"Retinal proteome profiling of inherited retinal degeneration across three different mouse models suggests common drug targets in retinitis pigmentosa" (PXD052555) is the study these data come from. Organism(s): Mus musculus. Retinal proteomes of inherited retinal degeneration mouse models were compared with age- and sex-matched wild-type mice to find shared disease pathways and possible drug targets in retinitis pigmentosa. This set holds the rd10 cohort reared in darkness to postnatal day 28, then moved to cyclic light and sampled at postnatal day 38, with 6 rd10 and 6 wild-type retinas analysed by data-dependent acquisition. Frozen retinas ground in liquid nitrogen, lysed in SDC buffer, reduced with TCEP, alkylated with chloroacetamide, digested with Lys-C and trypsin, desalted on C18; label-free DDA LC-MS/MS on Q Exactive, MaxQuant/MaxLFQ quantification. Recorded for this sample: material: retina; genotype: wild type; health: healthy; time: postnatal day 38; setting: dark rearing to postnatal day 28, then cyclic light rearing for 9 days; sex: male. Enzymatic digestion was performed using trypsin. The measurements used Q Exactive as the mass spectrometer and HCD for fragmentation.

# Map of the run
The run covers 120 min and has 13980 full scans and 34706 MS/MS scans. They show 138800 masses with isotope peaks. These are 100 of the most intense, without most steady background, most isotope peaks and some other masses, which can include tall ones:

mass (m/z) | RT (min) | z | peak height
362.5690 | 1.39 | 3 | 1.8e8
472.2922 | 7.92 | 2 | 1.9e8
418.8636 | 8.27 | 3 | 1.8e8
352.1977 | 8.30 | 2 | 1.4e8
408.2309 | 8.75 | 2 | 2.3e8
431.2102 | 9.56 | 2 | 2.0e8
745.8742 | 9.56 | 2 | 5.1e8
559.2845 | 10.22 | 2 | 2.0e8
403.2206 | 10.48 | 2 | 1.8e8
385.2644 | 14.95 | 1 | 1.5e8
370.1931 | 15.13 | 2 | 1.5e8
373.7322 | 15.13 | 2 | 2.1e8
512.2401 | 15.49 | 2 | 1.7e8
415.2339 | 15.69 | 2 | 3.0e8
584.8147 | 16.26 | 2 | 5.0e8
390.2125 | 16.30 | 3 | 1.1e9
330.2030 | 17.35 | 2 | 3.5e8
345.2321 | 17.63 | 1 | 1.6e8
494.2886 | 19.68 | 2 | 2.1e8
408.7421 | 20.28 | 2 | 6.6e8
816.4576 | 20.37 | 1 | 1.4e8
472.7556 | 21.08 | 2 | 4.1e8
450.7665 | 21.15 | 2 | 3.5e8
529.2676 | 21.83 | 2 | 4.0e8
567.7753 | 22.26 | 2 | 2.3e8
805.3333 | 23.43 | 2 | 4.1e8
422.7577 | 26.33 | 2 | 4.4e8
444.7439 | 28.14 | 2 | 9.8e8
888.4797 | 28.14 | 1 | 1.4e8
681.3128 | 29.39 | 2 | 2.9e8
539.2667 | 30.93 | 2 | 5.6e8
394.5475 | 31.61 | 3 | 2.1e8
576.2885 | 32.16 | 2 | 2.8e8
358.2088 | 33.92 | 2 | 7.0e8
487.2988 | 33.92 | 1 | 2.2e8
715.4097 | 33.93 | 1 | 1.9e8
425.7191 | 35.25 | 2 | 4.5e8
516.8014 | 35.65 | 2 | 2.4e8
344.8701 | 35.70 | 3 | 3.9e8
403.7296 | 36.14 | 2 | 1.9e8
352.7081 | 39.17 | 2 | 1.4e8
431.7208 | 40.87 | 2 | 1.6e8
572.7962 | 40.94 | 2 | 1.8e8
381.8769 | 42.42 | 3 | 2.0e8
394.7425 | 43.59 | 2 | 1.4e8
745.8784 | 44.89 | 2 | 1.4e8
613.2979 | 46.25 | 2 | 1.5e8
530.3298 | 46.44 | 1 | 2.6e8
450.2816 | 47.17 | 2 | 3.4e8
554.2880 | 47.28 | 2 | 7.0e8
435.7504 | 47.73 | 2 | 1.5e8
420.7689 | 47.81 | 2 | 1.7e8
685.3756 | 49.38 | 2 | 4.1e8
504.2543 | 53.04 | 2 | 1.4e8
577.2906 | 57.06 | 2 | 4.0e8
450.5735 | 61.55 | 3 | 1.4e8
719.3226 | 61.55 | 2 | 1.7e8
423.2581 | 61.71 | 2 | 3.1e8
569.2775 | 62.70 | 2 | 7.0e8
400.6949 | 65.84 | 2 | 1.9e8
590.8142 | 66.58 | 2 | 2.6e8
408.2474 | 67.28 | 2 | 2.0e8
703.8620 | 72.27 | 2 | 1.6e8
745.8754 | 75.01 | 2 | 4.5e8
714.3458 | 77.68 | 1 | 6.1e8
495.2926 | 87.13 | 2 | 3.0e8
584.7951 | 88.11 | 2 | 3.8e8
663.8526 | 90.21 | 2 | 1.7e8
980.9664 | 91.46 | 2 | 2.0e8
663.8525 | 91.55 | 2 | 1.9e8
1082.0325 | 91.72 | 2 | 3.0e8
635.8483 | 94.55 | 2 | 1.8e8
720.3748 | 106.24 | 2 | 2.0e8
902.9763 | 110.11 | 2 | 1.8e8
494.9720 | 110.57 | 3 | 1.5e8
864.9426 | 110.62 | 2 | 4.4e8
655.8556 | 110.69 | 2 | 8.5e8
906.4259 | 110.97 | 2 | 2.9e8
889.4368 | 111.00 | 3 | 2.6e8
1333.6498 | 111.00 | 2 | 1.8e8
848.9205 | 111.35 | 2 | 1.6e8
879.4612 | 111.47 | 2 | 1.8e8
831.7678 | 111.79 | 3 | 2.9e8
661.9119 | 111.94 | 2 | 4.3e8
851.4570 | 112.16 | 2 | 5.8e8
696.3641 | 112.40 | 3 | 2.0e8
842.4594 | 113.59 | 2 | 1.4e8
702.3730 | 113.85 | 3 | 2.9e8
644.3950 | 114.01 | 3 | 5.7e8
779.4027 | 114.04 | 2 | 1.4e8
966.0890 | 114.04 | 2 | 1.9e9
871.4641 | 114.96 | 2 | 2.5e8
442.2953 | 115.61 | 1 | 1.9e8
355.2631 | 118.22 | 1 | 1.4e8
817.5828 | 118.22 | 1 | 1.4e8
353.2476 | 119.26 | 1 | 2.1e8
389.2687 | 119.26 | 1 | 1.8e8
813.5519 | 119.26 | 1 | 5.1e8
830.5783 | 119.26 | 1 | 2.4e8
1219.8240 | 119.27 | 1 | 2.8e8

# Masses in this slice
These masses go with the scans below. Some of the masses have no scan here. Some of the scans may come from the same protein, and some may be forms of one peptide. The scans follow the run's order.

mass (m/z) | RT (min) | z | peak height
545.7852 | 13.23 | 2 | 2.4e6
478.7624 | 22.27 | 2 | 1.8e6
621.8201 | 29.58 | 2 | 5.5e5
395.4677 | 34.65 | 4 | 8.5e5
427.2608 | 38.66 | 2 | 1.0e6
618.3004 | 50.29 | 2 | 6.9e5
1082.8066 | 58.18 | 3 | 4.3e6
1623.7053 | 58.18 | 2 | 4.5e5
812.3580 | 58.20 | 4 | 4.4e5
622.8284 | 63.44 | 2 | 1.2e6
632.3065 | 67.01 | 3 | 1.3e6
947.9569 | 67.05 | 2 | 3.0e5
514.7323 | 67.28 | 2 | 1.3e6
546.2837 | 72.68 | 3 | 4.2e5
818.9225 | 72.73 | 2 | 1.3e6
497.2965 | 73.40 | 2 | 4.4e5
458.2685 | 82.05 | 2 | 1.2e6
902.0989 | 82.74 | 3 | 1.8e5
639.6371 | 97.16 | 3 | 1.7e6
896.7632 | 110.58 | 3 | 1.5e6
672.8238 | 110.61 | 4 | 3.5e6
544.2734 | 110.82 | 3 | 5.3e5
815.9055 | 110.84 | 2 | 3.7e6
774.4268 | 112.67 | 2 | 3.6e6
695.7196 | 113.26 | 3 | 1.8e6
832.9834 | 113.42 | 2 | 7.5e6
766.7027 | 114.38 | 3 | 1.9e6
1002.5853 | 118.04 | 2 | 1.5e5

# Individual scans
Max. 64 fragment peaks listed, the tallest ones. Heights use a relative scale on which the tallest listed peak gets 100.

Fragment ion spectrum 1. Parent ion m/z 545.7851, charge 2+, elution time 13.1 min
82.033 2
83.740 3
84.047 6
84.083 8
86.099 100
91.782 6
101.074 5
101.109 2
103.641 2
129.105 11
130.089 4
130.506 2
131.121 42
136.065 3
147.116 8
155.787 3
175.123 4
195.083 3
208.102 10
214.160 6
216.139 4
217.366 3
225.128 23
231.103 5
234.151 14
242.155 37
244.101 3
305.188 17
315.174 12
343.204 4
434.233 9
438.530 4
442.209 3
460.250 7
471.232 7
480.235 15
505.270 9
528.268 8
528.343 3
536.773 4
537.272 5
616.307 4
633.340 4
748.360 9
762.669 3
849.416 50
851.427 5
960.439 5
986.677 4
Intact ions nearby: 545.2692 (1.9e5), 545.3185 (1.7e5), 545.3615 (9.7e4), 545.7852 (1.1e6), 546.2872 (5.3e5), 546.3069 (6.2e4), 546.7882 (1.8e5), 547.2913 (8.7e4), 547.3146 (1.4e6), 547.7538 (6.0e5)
Top candidate: none found

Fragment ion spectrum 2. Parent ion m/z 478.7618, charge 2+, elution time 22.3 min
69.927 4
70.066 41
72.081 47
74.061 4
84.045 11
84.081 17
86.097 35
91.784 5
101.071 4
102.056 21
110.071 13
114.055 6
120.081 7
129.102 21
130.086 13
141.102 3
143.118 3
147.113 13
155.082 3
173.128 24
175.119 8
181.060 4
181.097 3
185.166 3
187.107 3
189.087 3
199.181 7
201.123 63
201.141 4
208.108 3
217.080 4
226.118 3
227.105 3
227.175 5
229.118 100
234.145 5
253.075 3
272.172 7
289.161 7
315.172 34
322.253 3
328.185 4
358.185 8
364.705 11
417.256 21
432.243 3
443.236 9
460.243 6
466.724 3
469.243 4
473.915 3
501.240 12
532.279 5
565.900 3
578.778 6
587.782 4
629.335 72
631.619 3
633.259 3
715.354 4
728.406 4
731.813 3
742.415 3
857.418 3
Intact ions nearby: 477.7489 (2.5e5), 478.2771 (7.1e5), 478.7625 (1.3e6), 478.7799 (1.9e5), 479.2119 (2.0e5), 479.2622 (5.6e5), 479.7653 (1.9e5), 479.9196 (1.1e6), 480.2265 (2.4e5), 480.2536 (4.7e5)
Top candidate: DLVPDNRK (strong)
From: RNA transcription, translation and transport factor protein (RTRAF, Q9CQE8)
Labelled peaks: 229.118 = b2, 629.335 = y5, 201.123 = a2, 72.081 = Imm-V, 70.066 = Imm-P, 86.097 = Imm-L/I, 315.172 = y5^2, 129.102 = y1-H2O, 417.256 = y3, 84.081 = Imm-K-NH3, 147.113 = y1, 130.086 = y1-NH3, 364.705 = y6^2, 532.279 = y4, 328.185 = b3, 728.406 = y6

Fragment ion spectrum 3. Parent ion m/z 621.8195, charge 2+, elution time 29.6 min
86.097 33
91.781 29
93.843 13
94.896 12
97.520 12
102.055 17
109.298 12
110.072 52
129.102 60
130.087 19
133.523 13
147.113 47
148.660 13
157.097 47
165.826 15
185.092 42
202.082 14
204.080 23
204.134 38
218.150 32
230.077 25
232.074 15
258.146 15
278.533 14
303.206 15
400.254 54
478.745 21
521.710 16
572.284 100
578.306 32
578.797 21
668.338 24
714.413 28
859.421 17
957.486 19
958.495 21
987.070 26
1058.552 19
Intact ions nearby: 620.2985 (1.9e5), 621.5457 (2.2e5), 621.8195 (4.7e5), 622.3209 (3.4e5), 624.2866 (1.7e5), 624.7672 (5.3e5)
Top candidate: SPTENVNTPVGK (very strong)
From: MAP kinase-activating death domain protein (Madd, Q80U28)
Labelled peaks: 129.102 = y1-H2O, 400.254 = y4, 157.097 = a2, 147.113 = y1, 185.092 = b2, 204.134 = y2, 578.306 = y11^2, 714.413 = y7, 958.495 = y9+i, 130.087 = y1-NH3, 957.486 = y9, 1058.552 = y10, 102.055 = Imm-E, 303.206 = y3, 258.146 = a3

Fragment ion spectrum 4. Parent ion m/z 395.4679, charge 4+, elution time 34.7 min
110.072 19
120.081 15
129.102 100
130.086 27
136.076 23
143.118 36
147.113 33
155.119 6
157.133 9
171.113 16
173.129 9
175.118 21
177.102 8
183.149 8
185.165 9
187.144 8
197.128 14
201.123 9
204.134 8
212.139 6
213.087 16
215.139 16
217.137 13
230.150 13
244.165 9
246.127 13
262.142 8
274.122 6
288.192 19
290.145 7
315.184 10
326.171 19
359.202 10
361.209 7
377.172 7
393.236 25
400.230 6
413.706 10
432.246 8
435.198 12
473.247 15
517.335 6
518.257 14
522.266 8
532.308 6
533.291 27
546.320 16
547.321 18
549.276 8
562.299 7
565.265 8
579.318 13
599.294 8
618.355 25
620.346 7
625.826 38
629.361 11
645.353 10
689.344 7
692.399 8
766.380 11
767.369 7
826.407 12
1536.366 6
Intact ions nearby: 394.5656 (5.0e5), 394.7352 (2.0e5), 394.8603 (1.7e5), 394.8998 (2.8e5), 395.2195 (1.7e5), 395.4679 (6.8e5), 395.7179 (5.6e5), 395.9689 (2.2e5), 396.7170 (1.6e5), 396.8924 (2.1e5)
Top candidate: VTKPDLVHQEAVDK (very strong)
From: Microtubule-associated protein 2 (Map2, P20357)
Labelled peaks: 129.102 = y1-H2O, 625.826 = y11^2, 147.113 = y1, 130.086 = y1-NH3, 326.171 = int(PDL), 110.072 = Imm-H, 826.407 = y7, 413.706 = y7^2, 201.123 = b2, 173.129 = a2, 262.142 = y2, 432.246 = y4, 562.299 = int(PDLVH), 689.344 = y6, 361.209 = y3

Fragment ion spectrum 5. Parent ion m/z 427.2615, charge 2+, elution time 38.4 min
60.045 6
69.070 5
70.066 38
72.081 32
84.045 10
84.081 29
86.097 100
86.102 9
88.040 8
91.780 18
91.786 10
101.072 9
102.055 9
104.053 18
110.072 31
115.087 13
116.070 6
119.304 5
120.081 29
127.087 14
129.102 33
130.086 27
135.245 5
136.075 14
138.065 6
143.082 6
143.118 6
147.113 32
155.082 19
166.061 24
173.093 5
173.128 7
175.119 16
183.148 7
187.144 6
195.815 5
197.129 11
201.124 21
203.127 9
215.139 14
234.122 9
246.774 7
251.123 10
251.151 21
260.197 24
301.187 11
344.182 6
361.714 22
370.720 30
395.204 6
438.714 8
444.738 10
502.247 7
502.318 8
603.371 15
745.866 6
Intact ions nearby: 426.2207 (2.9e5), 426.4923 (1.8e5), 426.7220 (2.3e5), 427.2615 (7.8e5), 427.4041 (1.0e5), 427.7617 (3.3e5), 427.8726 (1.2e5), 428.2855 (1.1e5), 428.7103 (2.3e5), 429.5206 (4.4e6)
Top candidate: no confident match

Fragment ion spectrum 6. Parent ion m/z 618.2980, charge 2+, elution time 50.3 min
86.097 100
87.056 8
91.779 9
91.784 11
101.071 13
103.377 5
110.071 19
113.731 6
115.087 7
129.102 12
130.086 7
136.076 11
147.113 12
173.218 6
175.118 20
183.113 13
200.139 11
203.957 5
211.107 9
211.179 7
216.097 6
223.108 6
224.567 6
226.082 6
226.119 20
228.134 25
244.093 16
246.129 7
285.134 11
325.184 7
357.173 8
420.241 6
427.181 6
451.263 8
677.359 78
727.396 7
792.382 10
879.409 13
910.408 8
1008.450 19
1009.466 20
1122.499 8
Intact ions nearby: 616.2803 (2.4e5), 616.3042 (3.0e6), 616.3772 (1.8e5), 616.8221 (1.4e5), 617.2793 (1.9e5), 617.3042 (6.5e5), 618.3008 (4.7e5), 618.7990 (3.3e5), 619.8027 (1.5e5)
Top candidate: INESDPEYLR (very strong)
From: Gamma-adducin (Add3, Q9QYB5)
Labelled peaks: 86.097 = Imm-L/I, 677.359 = y5, 228.134 = b2, 175.118 = y1, 1008.450 = y8, 244.093 = int(NE), 879.409 = y7, 200.139 = a2, 136.076 = Imm-Y, 792.382 = y6, 211.107 = b2-NH3, 357.173 = b3, 87.056 = Imm-N, 451.263 = y3, 1122.499 = y9, 427.181 = b4-NH3, 216.097 = int(NE-CO), 226.082 = int(NE-H2O)

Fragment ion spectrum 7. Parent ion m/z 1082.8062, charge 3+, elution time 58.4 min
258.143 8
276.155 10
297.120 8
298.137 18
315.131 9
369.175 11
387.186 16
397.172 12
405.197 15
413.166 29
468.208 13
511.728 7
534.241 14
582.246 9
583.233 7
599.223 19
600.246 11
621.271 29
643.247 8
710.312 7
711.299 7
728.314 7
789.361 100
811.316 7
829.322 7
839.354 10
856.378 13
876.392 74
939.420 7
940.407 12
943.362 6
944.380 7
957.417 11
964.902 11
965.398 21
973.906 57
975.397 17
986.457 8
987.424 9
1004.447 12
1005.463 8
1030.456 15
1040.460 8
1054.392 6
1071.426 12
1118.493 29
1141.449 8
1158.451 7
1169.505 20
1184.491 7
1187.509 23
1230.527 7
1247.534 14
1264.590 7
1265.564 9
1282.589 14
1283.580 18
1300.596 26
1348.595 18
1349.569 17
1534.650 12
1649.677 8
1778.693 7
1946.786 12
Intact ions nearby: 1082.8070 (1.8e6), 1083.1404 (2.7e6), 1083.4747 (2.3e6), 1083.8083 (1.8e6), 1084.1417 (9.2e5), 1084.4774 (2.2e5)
Top candidate: QADVADQQTTELPAEN[+0.9840]GETENQSPASEEEK (very strong)
From: Non-histone chromosomal protein HMG-14 (Hmgn1, P18608)
Labelled peaks: 789.361 = y7, 876.392 = y8, 973.906 = y18^2, 413.166 = int(PAEN[+0.9840]), 621.271 = y5, 1118.493 = y10, 1300.596 = b12, 1187.509 = b11, 965.398 = y18-NH3^2, 1169.505 = b11-H2O, 1283.580 = b12-NH3, 298.137 = int(PAE), 1348.595 = y12, 387.186 = y3-H2O, 1030.456 = y19^2, 405.197 = y3, 534.241 = y4, 1282.589 = b12-H2O, 1247.534 = y11, 856.378 = b8, 468.208 = b5-NH3, 1004.447 = y9, 1534.650 = y14, 940.407 = b9-NH3, 397.172 = b4-NH3, 1946.786 = y18, 964.902 = y18-H2O^2, 957.417 = b9, 276.155 = y2, 839.354 = b8-NH3, 582.246 = b6-H2O, 987.424 = y9-NH3, 315.131 = b3, 297.120 = b3-H2O, 1649.677 = y15, 258.143 = y2-H2O, 1040.460 = b10-H2O, 583.233 = b6-NH3, 728.314 = b7, 710.312 = b7-H2O, 939.420 = b9-H2O, 1778.693 = y16, 711.299 = b7-NH3

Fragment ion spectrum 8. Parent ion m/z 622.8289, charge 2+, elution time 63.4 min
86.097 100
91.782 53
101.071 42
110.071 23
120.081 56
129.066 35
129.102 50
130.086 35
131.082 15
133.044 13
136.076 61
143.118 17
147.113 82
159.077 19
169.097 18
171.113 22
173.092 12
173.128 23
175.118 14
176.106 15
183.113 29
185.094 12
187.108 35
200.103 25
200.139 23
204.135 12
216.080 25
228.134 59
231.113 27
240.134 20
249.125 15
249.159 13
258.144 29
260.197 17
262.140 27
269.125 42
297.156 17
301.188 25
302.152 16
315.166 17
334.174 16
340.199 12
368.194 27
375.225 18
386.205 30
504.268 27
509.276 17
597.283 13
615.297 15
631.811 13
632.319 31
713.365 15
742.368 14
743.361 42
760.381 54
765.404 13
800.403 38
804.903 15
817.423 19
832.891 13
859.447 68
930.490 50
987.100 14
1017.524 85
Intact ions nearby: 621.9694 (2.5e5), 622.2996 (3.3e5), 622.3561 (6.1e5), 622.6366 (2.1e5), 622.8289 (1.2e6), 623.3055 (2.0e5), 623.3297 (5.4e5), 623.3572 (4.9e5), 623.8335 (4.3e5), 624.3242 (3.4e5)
Top candidate: GAVSAVQQELDK (very strong)
From: Methionine aminopeptidase 2 (Metap2, O08663)
Labelled peaks: 86.097 = Imm-L/I, 1017.524 = y9, 147.113 = y1, 859.447 = y7, 228.134 = b3, 760.381 = y6, 930.490 = y8, 129.102 = y1-H2O, 101.071 = a2, 743.361 = y6-NH3, 129.066 = b2, 187.108 = int(VS), 130.086 = y1-NH3, 632.319 = y5, 386.205 = b5, 258.144 = int(AVS), 262.140 = y2, 368.194 = b5-H2O, 504.268 = y4, 200.139 = a3, 171.113 = int(AV), 240.134 = int(AVS-H2O), 159.077 = int(SA), 375.225 = y3, 169.097 = int(VS-H2O), 297.156 = b4-H2O, 143.118 = int(AV-CO), 315.166 = b4, 615.297 = y5-NH3, 131.082 = int(SA-CO), 742.368 = y6-H2O

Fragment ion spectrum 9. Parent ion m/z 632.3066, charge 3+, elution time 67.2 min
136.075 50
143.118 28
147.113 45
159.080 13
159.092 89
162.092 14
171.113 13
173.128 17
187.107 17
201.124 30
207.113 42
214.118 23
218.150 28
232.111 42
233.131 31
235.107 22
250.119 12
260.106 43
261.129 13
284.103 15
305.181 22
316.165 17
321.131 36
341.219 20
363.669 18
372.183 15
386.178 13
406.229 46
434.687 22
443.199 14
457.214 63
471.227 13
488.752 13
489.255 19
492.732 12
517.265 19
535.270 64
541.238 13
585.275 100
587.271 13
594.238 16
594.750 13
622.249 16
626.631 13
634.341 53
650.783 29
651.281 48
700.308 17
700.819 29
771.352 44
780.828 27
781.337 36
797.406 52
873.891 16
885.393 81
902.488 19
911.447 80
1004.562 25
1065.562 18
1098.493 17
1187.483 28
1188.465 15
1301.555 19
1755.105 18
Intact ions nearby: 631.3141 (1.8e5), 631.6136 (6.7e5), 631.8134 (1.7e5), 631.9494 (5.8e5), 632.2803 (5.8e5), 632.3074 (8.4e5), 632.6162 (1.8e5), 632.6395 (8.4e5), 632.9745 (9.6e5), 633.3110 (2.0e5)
Top candidate: NRADQWNVNYVETSAK (very strong)
From: Ras-related protein Ral-A (Rala, P63321)
Labelled peaks: 585.275 = b5, 159.092 = Imm-W, 885.393 = b7, 911.447 = y8, 535.270 = y5, 457.214 = b4, 634.341 = y6, 797.406 = y7, 136.075 = Imm-Y, 406.229 = y4, 147.113 = y1, 771.352 = b6, 201.124 = y2-NH3, 218.150 = y2, 214.118 = int(NV), 305.181 = y3, 434.687 = b7-NH3^2, 517.265 = y5-H2O, 1098.493 = b9, 443.199 = b7^2, 626.631 = parent-NH3^3, 386.178 = b6^2, 541.238 = b9-NH3^2, 471.227 = int(RADQ), 492.732 = b8^2

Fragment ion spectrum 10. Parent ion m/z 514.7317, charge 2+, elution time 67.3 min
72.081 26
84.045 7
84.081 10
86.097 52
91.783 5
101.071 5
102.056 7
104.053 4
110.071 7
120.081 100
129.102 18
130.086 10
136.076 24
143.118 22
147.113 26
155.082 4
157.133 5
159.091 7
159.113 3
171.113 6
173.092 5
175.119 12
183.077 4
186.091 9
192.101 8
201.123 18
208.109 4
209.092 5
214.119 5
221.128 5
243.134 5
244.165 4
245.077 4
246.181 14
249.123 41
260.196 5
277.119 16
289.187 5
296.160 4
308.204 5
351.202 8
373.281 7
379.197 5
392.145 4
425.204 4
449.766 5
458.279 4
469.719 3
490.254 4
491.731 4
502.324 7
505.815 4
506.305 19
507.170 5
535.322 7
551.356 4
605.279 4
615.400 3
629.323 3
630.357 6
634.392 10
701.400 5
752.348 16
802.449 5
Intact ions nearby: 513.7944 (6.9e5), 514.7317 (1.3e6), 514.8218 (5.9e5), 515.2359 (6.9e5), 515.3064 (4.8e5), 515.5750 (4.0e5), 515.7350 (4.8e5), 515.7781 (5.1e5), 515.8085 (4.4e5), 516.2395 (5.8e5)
Top candidate: FEFDEDVK (very strong)
From: Ubiquitin carboxyl-terminal hydrolase 5 (Usp5, P56399)
Labelled peaks: 120.081 = Imm-F, 249.123 = a2, 147.113 = y1, 72.081 = Imm-V, 129.102 = y1-H2O, 752.348 = y6, 277.119 = b2, 246.181 = y2, 130.086 = y1-NH3, 84.081 = Imm-K-NH3, 84.045 = Imm-E-H2O, 102.056 = Imm-E, 507.170 = int(FDED), 605.279 = y5, 392.145 = int(EFD), 490.254 = y4

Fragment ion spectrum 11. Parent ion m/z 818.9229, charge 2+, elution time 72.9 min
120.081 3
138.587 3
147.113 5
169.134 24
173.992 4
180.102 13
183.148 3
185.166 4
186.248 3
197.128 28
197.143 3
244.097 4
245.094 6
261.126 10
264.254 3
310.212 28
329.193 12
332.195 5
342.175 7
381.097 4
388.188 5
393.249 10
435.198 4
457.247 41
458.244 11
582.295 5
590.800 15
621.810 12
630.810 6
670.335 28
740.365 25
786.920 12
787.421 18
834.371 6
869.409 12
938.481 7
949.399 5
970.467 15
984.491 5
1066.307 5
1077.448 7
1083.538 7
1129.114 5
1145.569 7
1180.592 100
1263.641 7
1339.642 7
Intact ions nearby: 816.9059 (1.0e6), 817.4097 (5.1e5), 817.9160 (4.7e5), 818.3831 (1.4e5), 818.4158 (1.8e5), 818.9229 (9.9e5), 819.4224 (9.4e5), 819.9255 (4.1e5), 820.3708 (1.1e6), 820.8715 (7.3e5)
Top candidate: PVLM[+15.9949]PLTEGPGAEGPR (very strong)
From: Transcription intermediary factor 1-beta (Trim28, Q62318)
Labelled peaks: 1180.592 = y12, 457.247 = b4, 197.128 = b2, 310.212 = b3, 740.365 = y8, 169.134 = a2, 787.421 = parent-CH4SO^2+i, 590.800 = y12^2, 786.920 = parent-CH4SO^2, 329.193 = y3, 869.409 = y9, 261.126 = int(LM[+15.9949]), 393.249 = b4-CH4SO, 1083.538 = y11, 245.094 = int(M[+15.9949]P)

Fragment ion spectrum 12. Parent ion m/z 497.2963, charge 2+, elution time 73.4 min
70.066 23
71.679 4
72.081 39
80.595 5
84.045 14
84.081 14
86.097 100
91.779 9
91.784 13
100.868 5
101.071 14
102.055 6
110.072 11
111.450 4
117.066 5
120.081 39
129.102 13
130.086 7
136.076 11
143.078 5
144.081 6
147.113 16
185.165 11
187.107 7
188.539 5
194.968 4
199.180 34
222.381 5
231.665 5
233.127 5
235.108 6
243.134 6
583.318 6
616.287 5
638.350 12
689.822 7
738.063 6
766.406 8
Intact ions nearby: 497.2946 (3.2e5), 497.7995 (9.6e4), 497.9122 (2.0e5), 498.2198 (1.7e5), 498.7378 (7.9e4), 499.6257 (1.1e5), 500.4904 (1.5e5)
Top candidate: not identified

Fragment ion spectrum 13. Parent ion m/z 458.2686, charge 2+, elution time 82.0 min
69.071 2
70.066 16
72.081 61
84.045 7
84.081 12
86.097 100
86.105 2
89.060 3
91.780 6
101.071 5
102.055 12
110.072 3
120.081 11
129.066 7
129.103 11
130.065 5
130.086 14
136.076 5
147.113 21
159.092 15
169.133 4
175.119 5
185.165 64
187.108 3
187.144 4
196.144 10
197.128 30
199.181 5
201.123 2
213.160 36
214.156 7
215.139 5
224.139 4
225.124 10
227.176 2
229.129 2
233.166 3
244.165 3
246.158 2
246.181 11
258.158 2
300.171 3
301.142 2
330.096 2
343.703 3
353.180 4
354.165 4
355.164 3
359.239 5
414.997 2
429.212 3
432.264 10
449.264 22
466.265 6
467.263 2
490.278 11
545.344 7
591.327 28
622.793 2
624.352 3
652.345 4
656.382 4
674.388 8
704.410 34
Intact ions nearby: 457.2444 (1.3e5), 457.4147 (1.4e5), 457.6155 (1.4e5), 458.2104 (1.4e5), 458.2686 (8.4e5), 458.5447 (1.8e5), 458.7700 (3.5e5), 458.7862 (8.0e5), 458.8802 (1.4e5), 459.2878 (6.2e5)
Top candidate: QIELWVK (strong)
From: Sodium/potassium/calcium exchanger 1 (Slc24a1, Q91WD8)
Labelled peaks: 86.097 = Imm-L/I, 72.081 = Imm-V, 449.264 = parent-H2O^2, 147.113 = y1, 159.092 = Imm-W, 130.086 = y1-NH3, 102.055 = Imm-E, 84.081 = Imm-K-NH3, 246.181 = y2, 129.103 = y1-H2O, 432.264 = y3, 225.124 = b2-NH3, 674.388 = y5, 545.344 = y4, 214.156 = a2, 84.045 = Imm-E-H2O, 466.265 = b4-H2O, 101.071 = a1, 656.382 = y5-H2O, 354.165 = b3-NH3, 224.139 = b2-H2O, 652.345 = b5-H2O, 353.180 = b3-H2O, 429.212 = int(ELW), 300.171 = int(LW)

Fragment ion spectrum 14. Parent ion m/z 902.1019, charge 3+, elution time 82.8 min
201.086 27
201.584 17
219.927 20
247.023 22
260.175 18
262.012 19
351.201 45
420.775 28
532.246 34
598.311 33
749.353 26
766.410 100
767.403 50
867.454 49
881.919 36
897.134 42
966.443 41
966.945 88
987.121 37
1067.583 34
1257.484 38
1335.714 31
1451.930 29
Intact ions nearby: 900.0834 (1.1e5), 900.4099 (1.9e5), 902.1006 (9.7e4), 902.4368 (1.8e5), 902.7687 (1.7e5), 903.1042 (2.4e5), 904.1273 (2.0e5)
Top candidate: AESSPDEDEPAELPAVTVTPAPAPDAK (weak)
From: Sodium/potassium/calcium exchanger 1 (Slc24a1, Q91WD8), if the peptide is right
Labelled peaks: 766.410 = y8, 867.454 = y9, 1257.484 = b12, 1067.583 = y11, 598.311 = y6, 201.086 = b2

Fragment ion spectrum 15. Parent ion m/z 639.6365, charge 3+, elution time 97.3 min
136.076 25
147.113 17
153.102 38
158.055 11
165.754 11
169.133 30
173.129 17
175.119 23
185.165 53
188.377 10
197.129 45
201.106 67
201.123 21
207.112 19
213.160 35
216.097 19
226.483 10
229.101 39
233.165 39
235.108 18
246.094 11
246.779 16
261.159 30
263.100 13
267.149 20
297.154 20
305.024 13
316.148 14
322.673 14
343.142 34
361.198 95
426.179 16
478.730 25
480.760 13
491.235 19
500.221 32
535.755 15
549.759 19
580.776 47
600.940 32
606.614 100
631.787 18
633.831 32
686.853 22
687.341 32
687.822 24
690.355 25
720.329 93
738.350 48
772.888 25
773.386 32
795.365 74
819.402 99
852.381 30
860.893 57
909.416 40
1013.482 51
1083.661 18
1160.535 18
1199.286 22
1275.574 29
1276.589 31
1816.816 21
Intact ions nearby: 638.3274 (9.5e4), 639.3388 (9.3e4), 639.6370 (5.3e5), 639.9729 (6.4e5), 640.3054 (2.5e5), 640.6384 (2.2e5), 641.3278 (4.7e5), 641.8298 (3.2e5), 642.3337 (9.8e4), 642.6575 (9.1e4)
Top candidate: VPMNTVDFGHVTEEWR (very strong)
From: Synaptotagmin-1 (Syt1, P46096)
Labelled peaks: 606.614 = y15^3, 819.402 = y6, 361.198 = y2, 720.329 = y5, 795.365 = y13^2, 201.106 = int(PM-CO), 860.893 = y14^2, 1013.482 = y8, 738.350 = y12^2, 580.776 = y9^2, 197.129 = b2, 909.416 = y15^2, 229.101 = int(PM), 343.142 = int(PMN), 852.381 = y14-NH3^2, 169.133 = a2, 1275.574 = y10, 478.730 = y7^2, 687.822 = y11^2, 175.119 = y1, 201.123 = int(TV), 549.759 = b10^2, 216.097 = int(NT), 235.108 = int(DF-CO), 1160.535 = y9, 173.129 = int(TV-CO), 316.148 = int(TVD), 263.100 = int(DF)

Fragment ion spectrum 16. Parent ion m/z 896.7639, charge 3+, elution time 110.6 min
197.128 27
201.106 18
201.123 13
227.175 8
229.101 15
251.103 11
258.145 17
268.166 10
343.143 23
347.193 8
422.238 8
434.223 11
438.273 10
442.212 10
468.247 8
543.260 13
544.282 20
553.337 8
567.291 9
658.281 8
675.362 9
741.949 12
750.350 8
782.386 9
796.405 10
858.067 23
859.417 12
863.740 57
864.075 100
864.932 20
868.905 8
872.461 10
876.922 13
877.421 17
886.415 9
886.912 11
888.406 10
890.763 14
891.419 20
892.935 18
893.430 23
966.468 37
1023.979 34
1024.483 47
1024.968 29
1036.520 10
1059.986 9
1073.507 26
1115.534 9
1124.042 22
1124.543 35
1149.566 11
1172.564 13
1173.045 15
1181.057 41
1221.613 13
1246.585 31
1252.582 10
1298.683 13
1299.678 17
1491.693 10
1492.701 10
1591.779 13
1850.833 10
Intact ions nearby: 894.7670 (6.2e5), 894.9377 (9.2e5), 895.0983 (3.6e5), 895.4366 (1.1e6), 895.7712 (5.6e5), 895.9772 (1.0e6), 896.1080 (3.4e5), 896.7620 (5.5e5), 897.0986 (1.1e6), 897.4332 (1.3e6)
Compared with scan 15, this peptide measures about 771.38 Da heavier. The peaks in common include that scan's b2. Moved by the same mass, divided by the ion's charge: scan 15's y5 to 1491.693 (y12 here), y9^2 to 966.468 (y16^2 here), y11^2 to 1073.507 (y18^2 here), y12^2 to 1124.042 (y19^2 here), y13^2 to 1181.057 (y20^2 here).
Top candidate: VPMNTVDFGHVTEEWRDLQSAEK (very strong)
From: Synaptotagmin-1 (Syt1, P46096)
Labelled peaks: 864.075 = y22^3+i, 863.740 = y22^3, 1024.483 = y17^2+i, 1181.057 = y20^2, 966.468 = y16^2, 1124.543 = y19^2+i, 1023.979 = y17^2, 1246.585 = y21^2, 197.128 = b2, 1073.507 = y18^2, 343.143 = int(PMN), 893.430 = y15^2+i, 1124.042 = y19^2, 892.935 = y15^2, 258.145 = y2-H2O, 890.763 = parent-H2O^3, 1172.564 = y20-NH3^2, 543.260 = b5, 434.223 = y4, 1492.701 = y12+i, 1491.693 = y12, 442.212 = b4, 886.415 = b8-H2O, 1115.534 = y9-NH3, 675.362 = y6, 658.281 = int(PMNTVD), 347.193 = y3

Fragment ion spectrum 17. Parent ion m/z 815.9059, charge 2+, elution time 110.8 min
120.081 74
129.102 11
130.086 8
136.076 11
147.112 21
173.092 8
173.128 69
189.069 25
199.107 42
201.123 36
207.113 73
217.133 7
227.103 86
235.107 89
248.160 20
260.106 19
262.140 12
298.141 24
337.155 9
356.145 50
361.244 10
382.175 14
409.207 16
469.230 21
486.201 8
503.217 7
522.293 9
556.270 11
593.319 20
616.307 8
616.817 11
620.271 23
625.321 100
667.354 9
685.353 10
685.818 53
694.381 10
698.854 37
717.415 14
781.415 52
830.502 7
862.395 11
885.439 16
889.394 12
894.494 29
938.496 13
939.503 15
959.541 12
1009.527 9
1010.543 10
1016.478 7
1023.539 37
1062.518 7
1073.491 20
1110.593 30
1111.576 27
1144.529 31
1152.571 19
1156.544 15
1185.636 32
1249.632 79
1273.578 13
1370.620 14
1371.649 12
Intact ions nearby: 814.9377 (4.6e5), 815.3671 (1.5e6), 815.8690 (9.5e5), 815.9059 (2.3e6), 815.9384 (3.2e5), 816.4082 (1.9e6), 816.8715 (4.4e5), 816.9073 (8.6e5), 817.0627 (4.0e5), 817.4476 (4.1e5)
Top candidate: SFFPEEISSM[+15.9949]VLTK (very strong)
From: Heat shock 70 kDa protein 1A (Hspa1a, Q61696) (or a close relative)
Labelled peaks: 625.321 = y11^2, 235.107 = b2, 227.103 = int(PE), 1249.632 = y11, 120.081 = Imm-F, 207.113 = a2, 173.128 = int(IS-CO), 781.415 = y7, 356.145 = int(PEE), 199.107 = int(PE-CO), 698.854 = y12^2, 1023.539 = y9, 201.123 = int(IS), 1185.636 = y11-CH4SO, 894.494 = y8, 469.230 = int(PEEI), 147.112 = y1, 248.160 = y2, 593.319 = y11-CH4SO^2, 1152.571 = y10, 382.175 = b3, 717.415 = y7-CH4SO, 959.541 = y9-CH4SO, 129.102 = y1-H2O, 361.244 = y3, 694.381 = y6, 130.086 = y1-NH3, 830.502 = y8-CH4SO
Likely also present: IREYFGGFGEVESIELPM[+15.9949]DNK (3+, m/z 816.06): 620.271 = y5, 862.395 = y7, 1062.518 = y9, 1156.544 = b10

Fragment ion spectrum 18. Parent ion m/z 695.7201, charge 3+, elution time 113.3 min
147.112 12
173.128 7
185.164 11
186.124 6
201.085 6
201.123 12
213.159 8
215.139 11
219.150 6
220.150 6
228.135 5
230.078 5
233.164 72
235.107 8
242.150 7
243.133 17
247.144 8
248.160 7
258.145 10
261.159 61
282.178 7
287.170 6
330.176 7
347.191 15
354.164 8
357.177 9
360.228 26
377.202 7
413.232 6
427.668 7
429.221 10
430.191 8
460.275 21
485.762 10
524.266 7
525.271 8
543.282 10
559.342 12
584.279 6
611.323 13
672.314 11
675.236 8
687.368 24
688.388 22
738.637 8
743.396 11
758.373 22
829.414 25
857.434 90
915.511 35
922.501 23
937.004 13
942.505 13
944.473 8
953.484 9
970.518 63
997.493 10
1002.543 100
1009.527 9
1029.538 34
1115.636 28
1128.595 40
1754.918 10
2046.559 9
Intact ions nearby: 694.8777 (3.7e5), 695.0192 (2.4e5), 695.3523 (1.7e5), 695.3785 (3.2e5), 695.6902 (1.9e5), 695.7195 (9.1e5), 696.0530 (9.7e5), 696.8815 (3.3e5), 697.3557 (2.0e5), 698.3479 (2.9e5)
Top candidate: [+57.0215]-KLELSDNIISGGLEVLAEK (moderate)
From: Acidic leucine-rich nuclear phosphoprotein 32 family member E (Anp32e, P97822), if the peptide is right
Labelled peaks: 1002.543 = y10, 857.434 = b7, 970.518 = b8, 915.511 = y9, 1115.636 = y11, 688.388 = y6, 460.275 = y4, 243.133 = int(LE), 347.191 = y3, 201.123 = int(LS), 147.112 = y1, 559.342 = y5, 215.139 = int(LE-CO), 185.164 = int(VL-CO), 743.396 = b6, 258.145 = y2-H2O, 485.762 = b8^2, 429.221 = b7^2, 953.484 = b8-NH3, 357.177 = int(GGLE), 430.191 = int(LSDN), 213.159 = int(VL), 173.128 = int(LS-CO), 282.178 = b2-NH3, 186.124 = b1, 201.085 = int(AE), 230.078 = int(DN), 228.135 = int(NI)

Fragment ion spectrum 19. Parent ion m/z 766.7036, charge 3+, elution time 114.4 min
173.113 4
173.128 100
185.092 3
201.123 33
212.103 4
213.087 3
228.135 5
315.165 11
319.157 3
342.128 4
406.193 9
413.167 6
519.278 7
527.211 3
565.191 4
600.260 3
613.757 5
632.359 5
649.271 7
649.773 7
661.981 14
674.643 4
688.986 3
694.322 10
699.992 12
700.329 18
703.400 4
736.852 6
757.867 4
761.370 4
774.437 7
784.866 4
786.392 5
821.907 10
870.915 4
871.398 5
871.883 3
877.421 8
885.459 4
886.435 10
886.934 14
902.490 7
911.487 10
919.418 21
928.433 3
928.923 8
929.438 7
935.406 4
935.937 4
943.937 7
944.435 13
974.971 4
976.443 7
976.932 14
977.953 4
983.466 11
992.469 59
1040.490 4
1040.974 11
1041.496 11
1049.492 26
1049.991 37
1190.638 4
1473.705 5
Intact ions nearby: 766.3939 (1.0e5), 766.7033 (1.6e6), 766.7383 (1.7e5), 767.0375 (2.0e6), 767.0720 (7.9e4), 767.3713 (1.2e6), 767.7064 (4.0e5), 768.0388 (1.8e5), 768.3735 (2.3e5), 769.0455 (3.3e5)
Top candidate: no reliable match

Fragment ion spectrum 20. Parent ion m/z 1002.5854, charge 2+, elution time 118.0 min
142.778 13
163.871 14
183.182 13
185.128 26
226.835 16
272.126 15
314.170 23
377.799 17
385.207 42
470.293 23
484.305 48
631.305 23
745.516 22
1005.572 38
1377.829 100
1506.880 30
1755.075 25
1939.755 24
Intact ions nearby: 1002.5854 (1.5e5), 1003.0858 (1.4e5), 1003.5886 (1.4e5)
Top candidate: LAEALEPELPLALAEAILK (strong)
From: Protein adenylyltransferase SelO, mitochondrial (Selenoo, Q9DBC0)
Labelled peaks: 1377.829 = y13, 385.207 = b4, 1506.880 = y14, 185.128 = b2, 314.170 = b3

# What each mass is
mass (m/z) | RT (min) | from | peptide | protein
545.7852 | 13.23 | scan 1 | unknown | -
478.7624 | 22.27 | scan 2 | DLVPDNRK | RTRAF
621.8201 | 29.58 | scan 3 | SPTENVNTPVGK | Madd
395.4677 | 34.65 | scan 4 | VTKPDLVHQEAVDK | Map2
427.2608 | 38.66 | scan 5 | unknown | -
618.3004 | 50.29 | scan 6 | INESDPEYLR | Add3
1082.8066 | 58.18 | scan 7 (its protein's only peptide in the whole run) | QADVADQQTTELPAEN[+0.9840]GETENQSPASEEEK | Hmgn1 (rests on one peptide)
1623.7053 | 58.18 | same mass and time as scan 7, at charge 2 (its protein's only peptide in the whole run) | QADVADQQTTELPAEN[+0.9840]GETENQSPASEEEK | Hmgn1 (rests on one peptide)
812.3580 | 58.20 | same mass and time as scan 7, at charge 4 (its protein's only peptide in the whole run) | QADVADQQTTELPAEN[+0.9840]GETENQSPASEEEK | Hmgn1 (rests on one peptide)
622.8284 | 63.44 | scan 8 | GAVSAVQQELDK | Metap2
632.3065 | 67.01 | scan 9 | NRADQWNVNYVETSAK | Rala
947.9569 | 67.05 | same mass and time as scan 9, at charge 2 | NRADQWNVNYVETSAK | Rala
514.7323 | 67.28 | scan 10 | FEFDEDVK | Usp5
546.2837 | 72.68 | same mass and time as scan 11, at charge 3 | PVLM[+15.9949]PLTEGPGAEGPR | Trim28
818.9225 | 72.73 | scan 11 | PVLM[+15.9949]PLTEGPGAEGPR | Trim28
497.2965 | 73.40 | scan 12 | unknown | -
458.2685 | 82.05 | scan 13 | QIELWVK | Slc24a1
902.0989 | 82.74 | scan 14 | AESSPDEDEPAELPAVTVTPAPAPDAK (uncertain) | Slc24a1, if the peptide is right
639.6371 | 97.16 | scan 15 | VPMNTVDFGHVTEEWR | Syt1
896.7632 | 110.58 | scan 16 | VPMNTVDFGHVTEEWRDLQSAEK | Syt1
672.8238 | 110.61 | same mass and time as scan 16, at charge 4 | VPMNTVDFGHVTEEWRDLQSAEK | Syt1
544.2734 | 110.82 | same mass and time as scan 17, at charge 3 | SFFPEEISSM[+15.9949]VLTK | Hspa1a (or a close relative)
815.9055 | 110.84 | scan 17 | SFFPEEISSM[+15.9949]VLTK | Hspa1a (or a close relative)
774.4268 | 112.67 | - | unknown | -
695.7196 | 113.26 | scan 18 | [+57.0215]-KLELSDNIISGGLEVLAEK (uncertain) | Anp32e, if the peptide is right
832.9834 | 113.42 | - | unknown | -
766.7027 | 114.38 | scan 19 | unknown | -
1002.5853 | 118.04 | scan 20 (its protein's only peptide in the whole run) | LAEALEPELPLALAEAILK | Selenoo (rests on one peptide)

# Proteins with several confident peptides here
- Scans 15 and 16: 2 peptides of Synaptotagmin-1 (Syt1, P46096). These scans cover residues 245-267 of its 421 residues.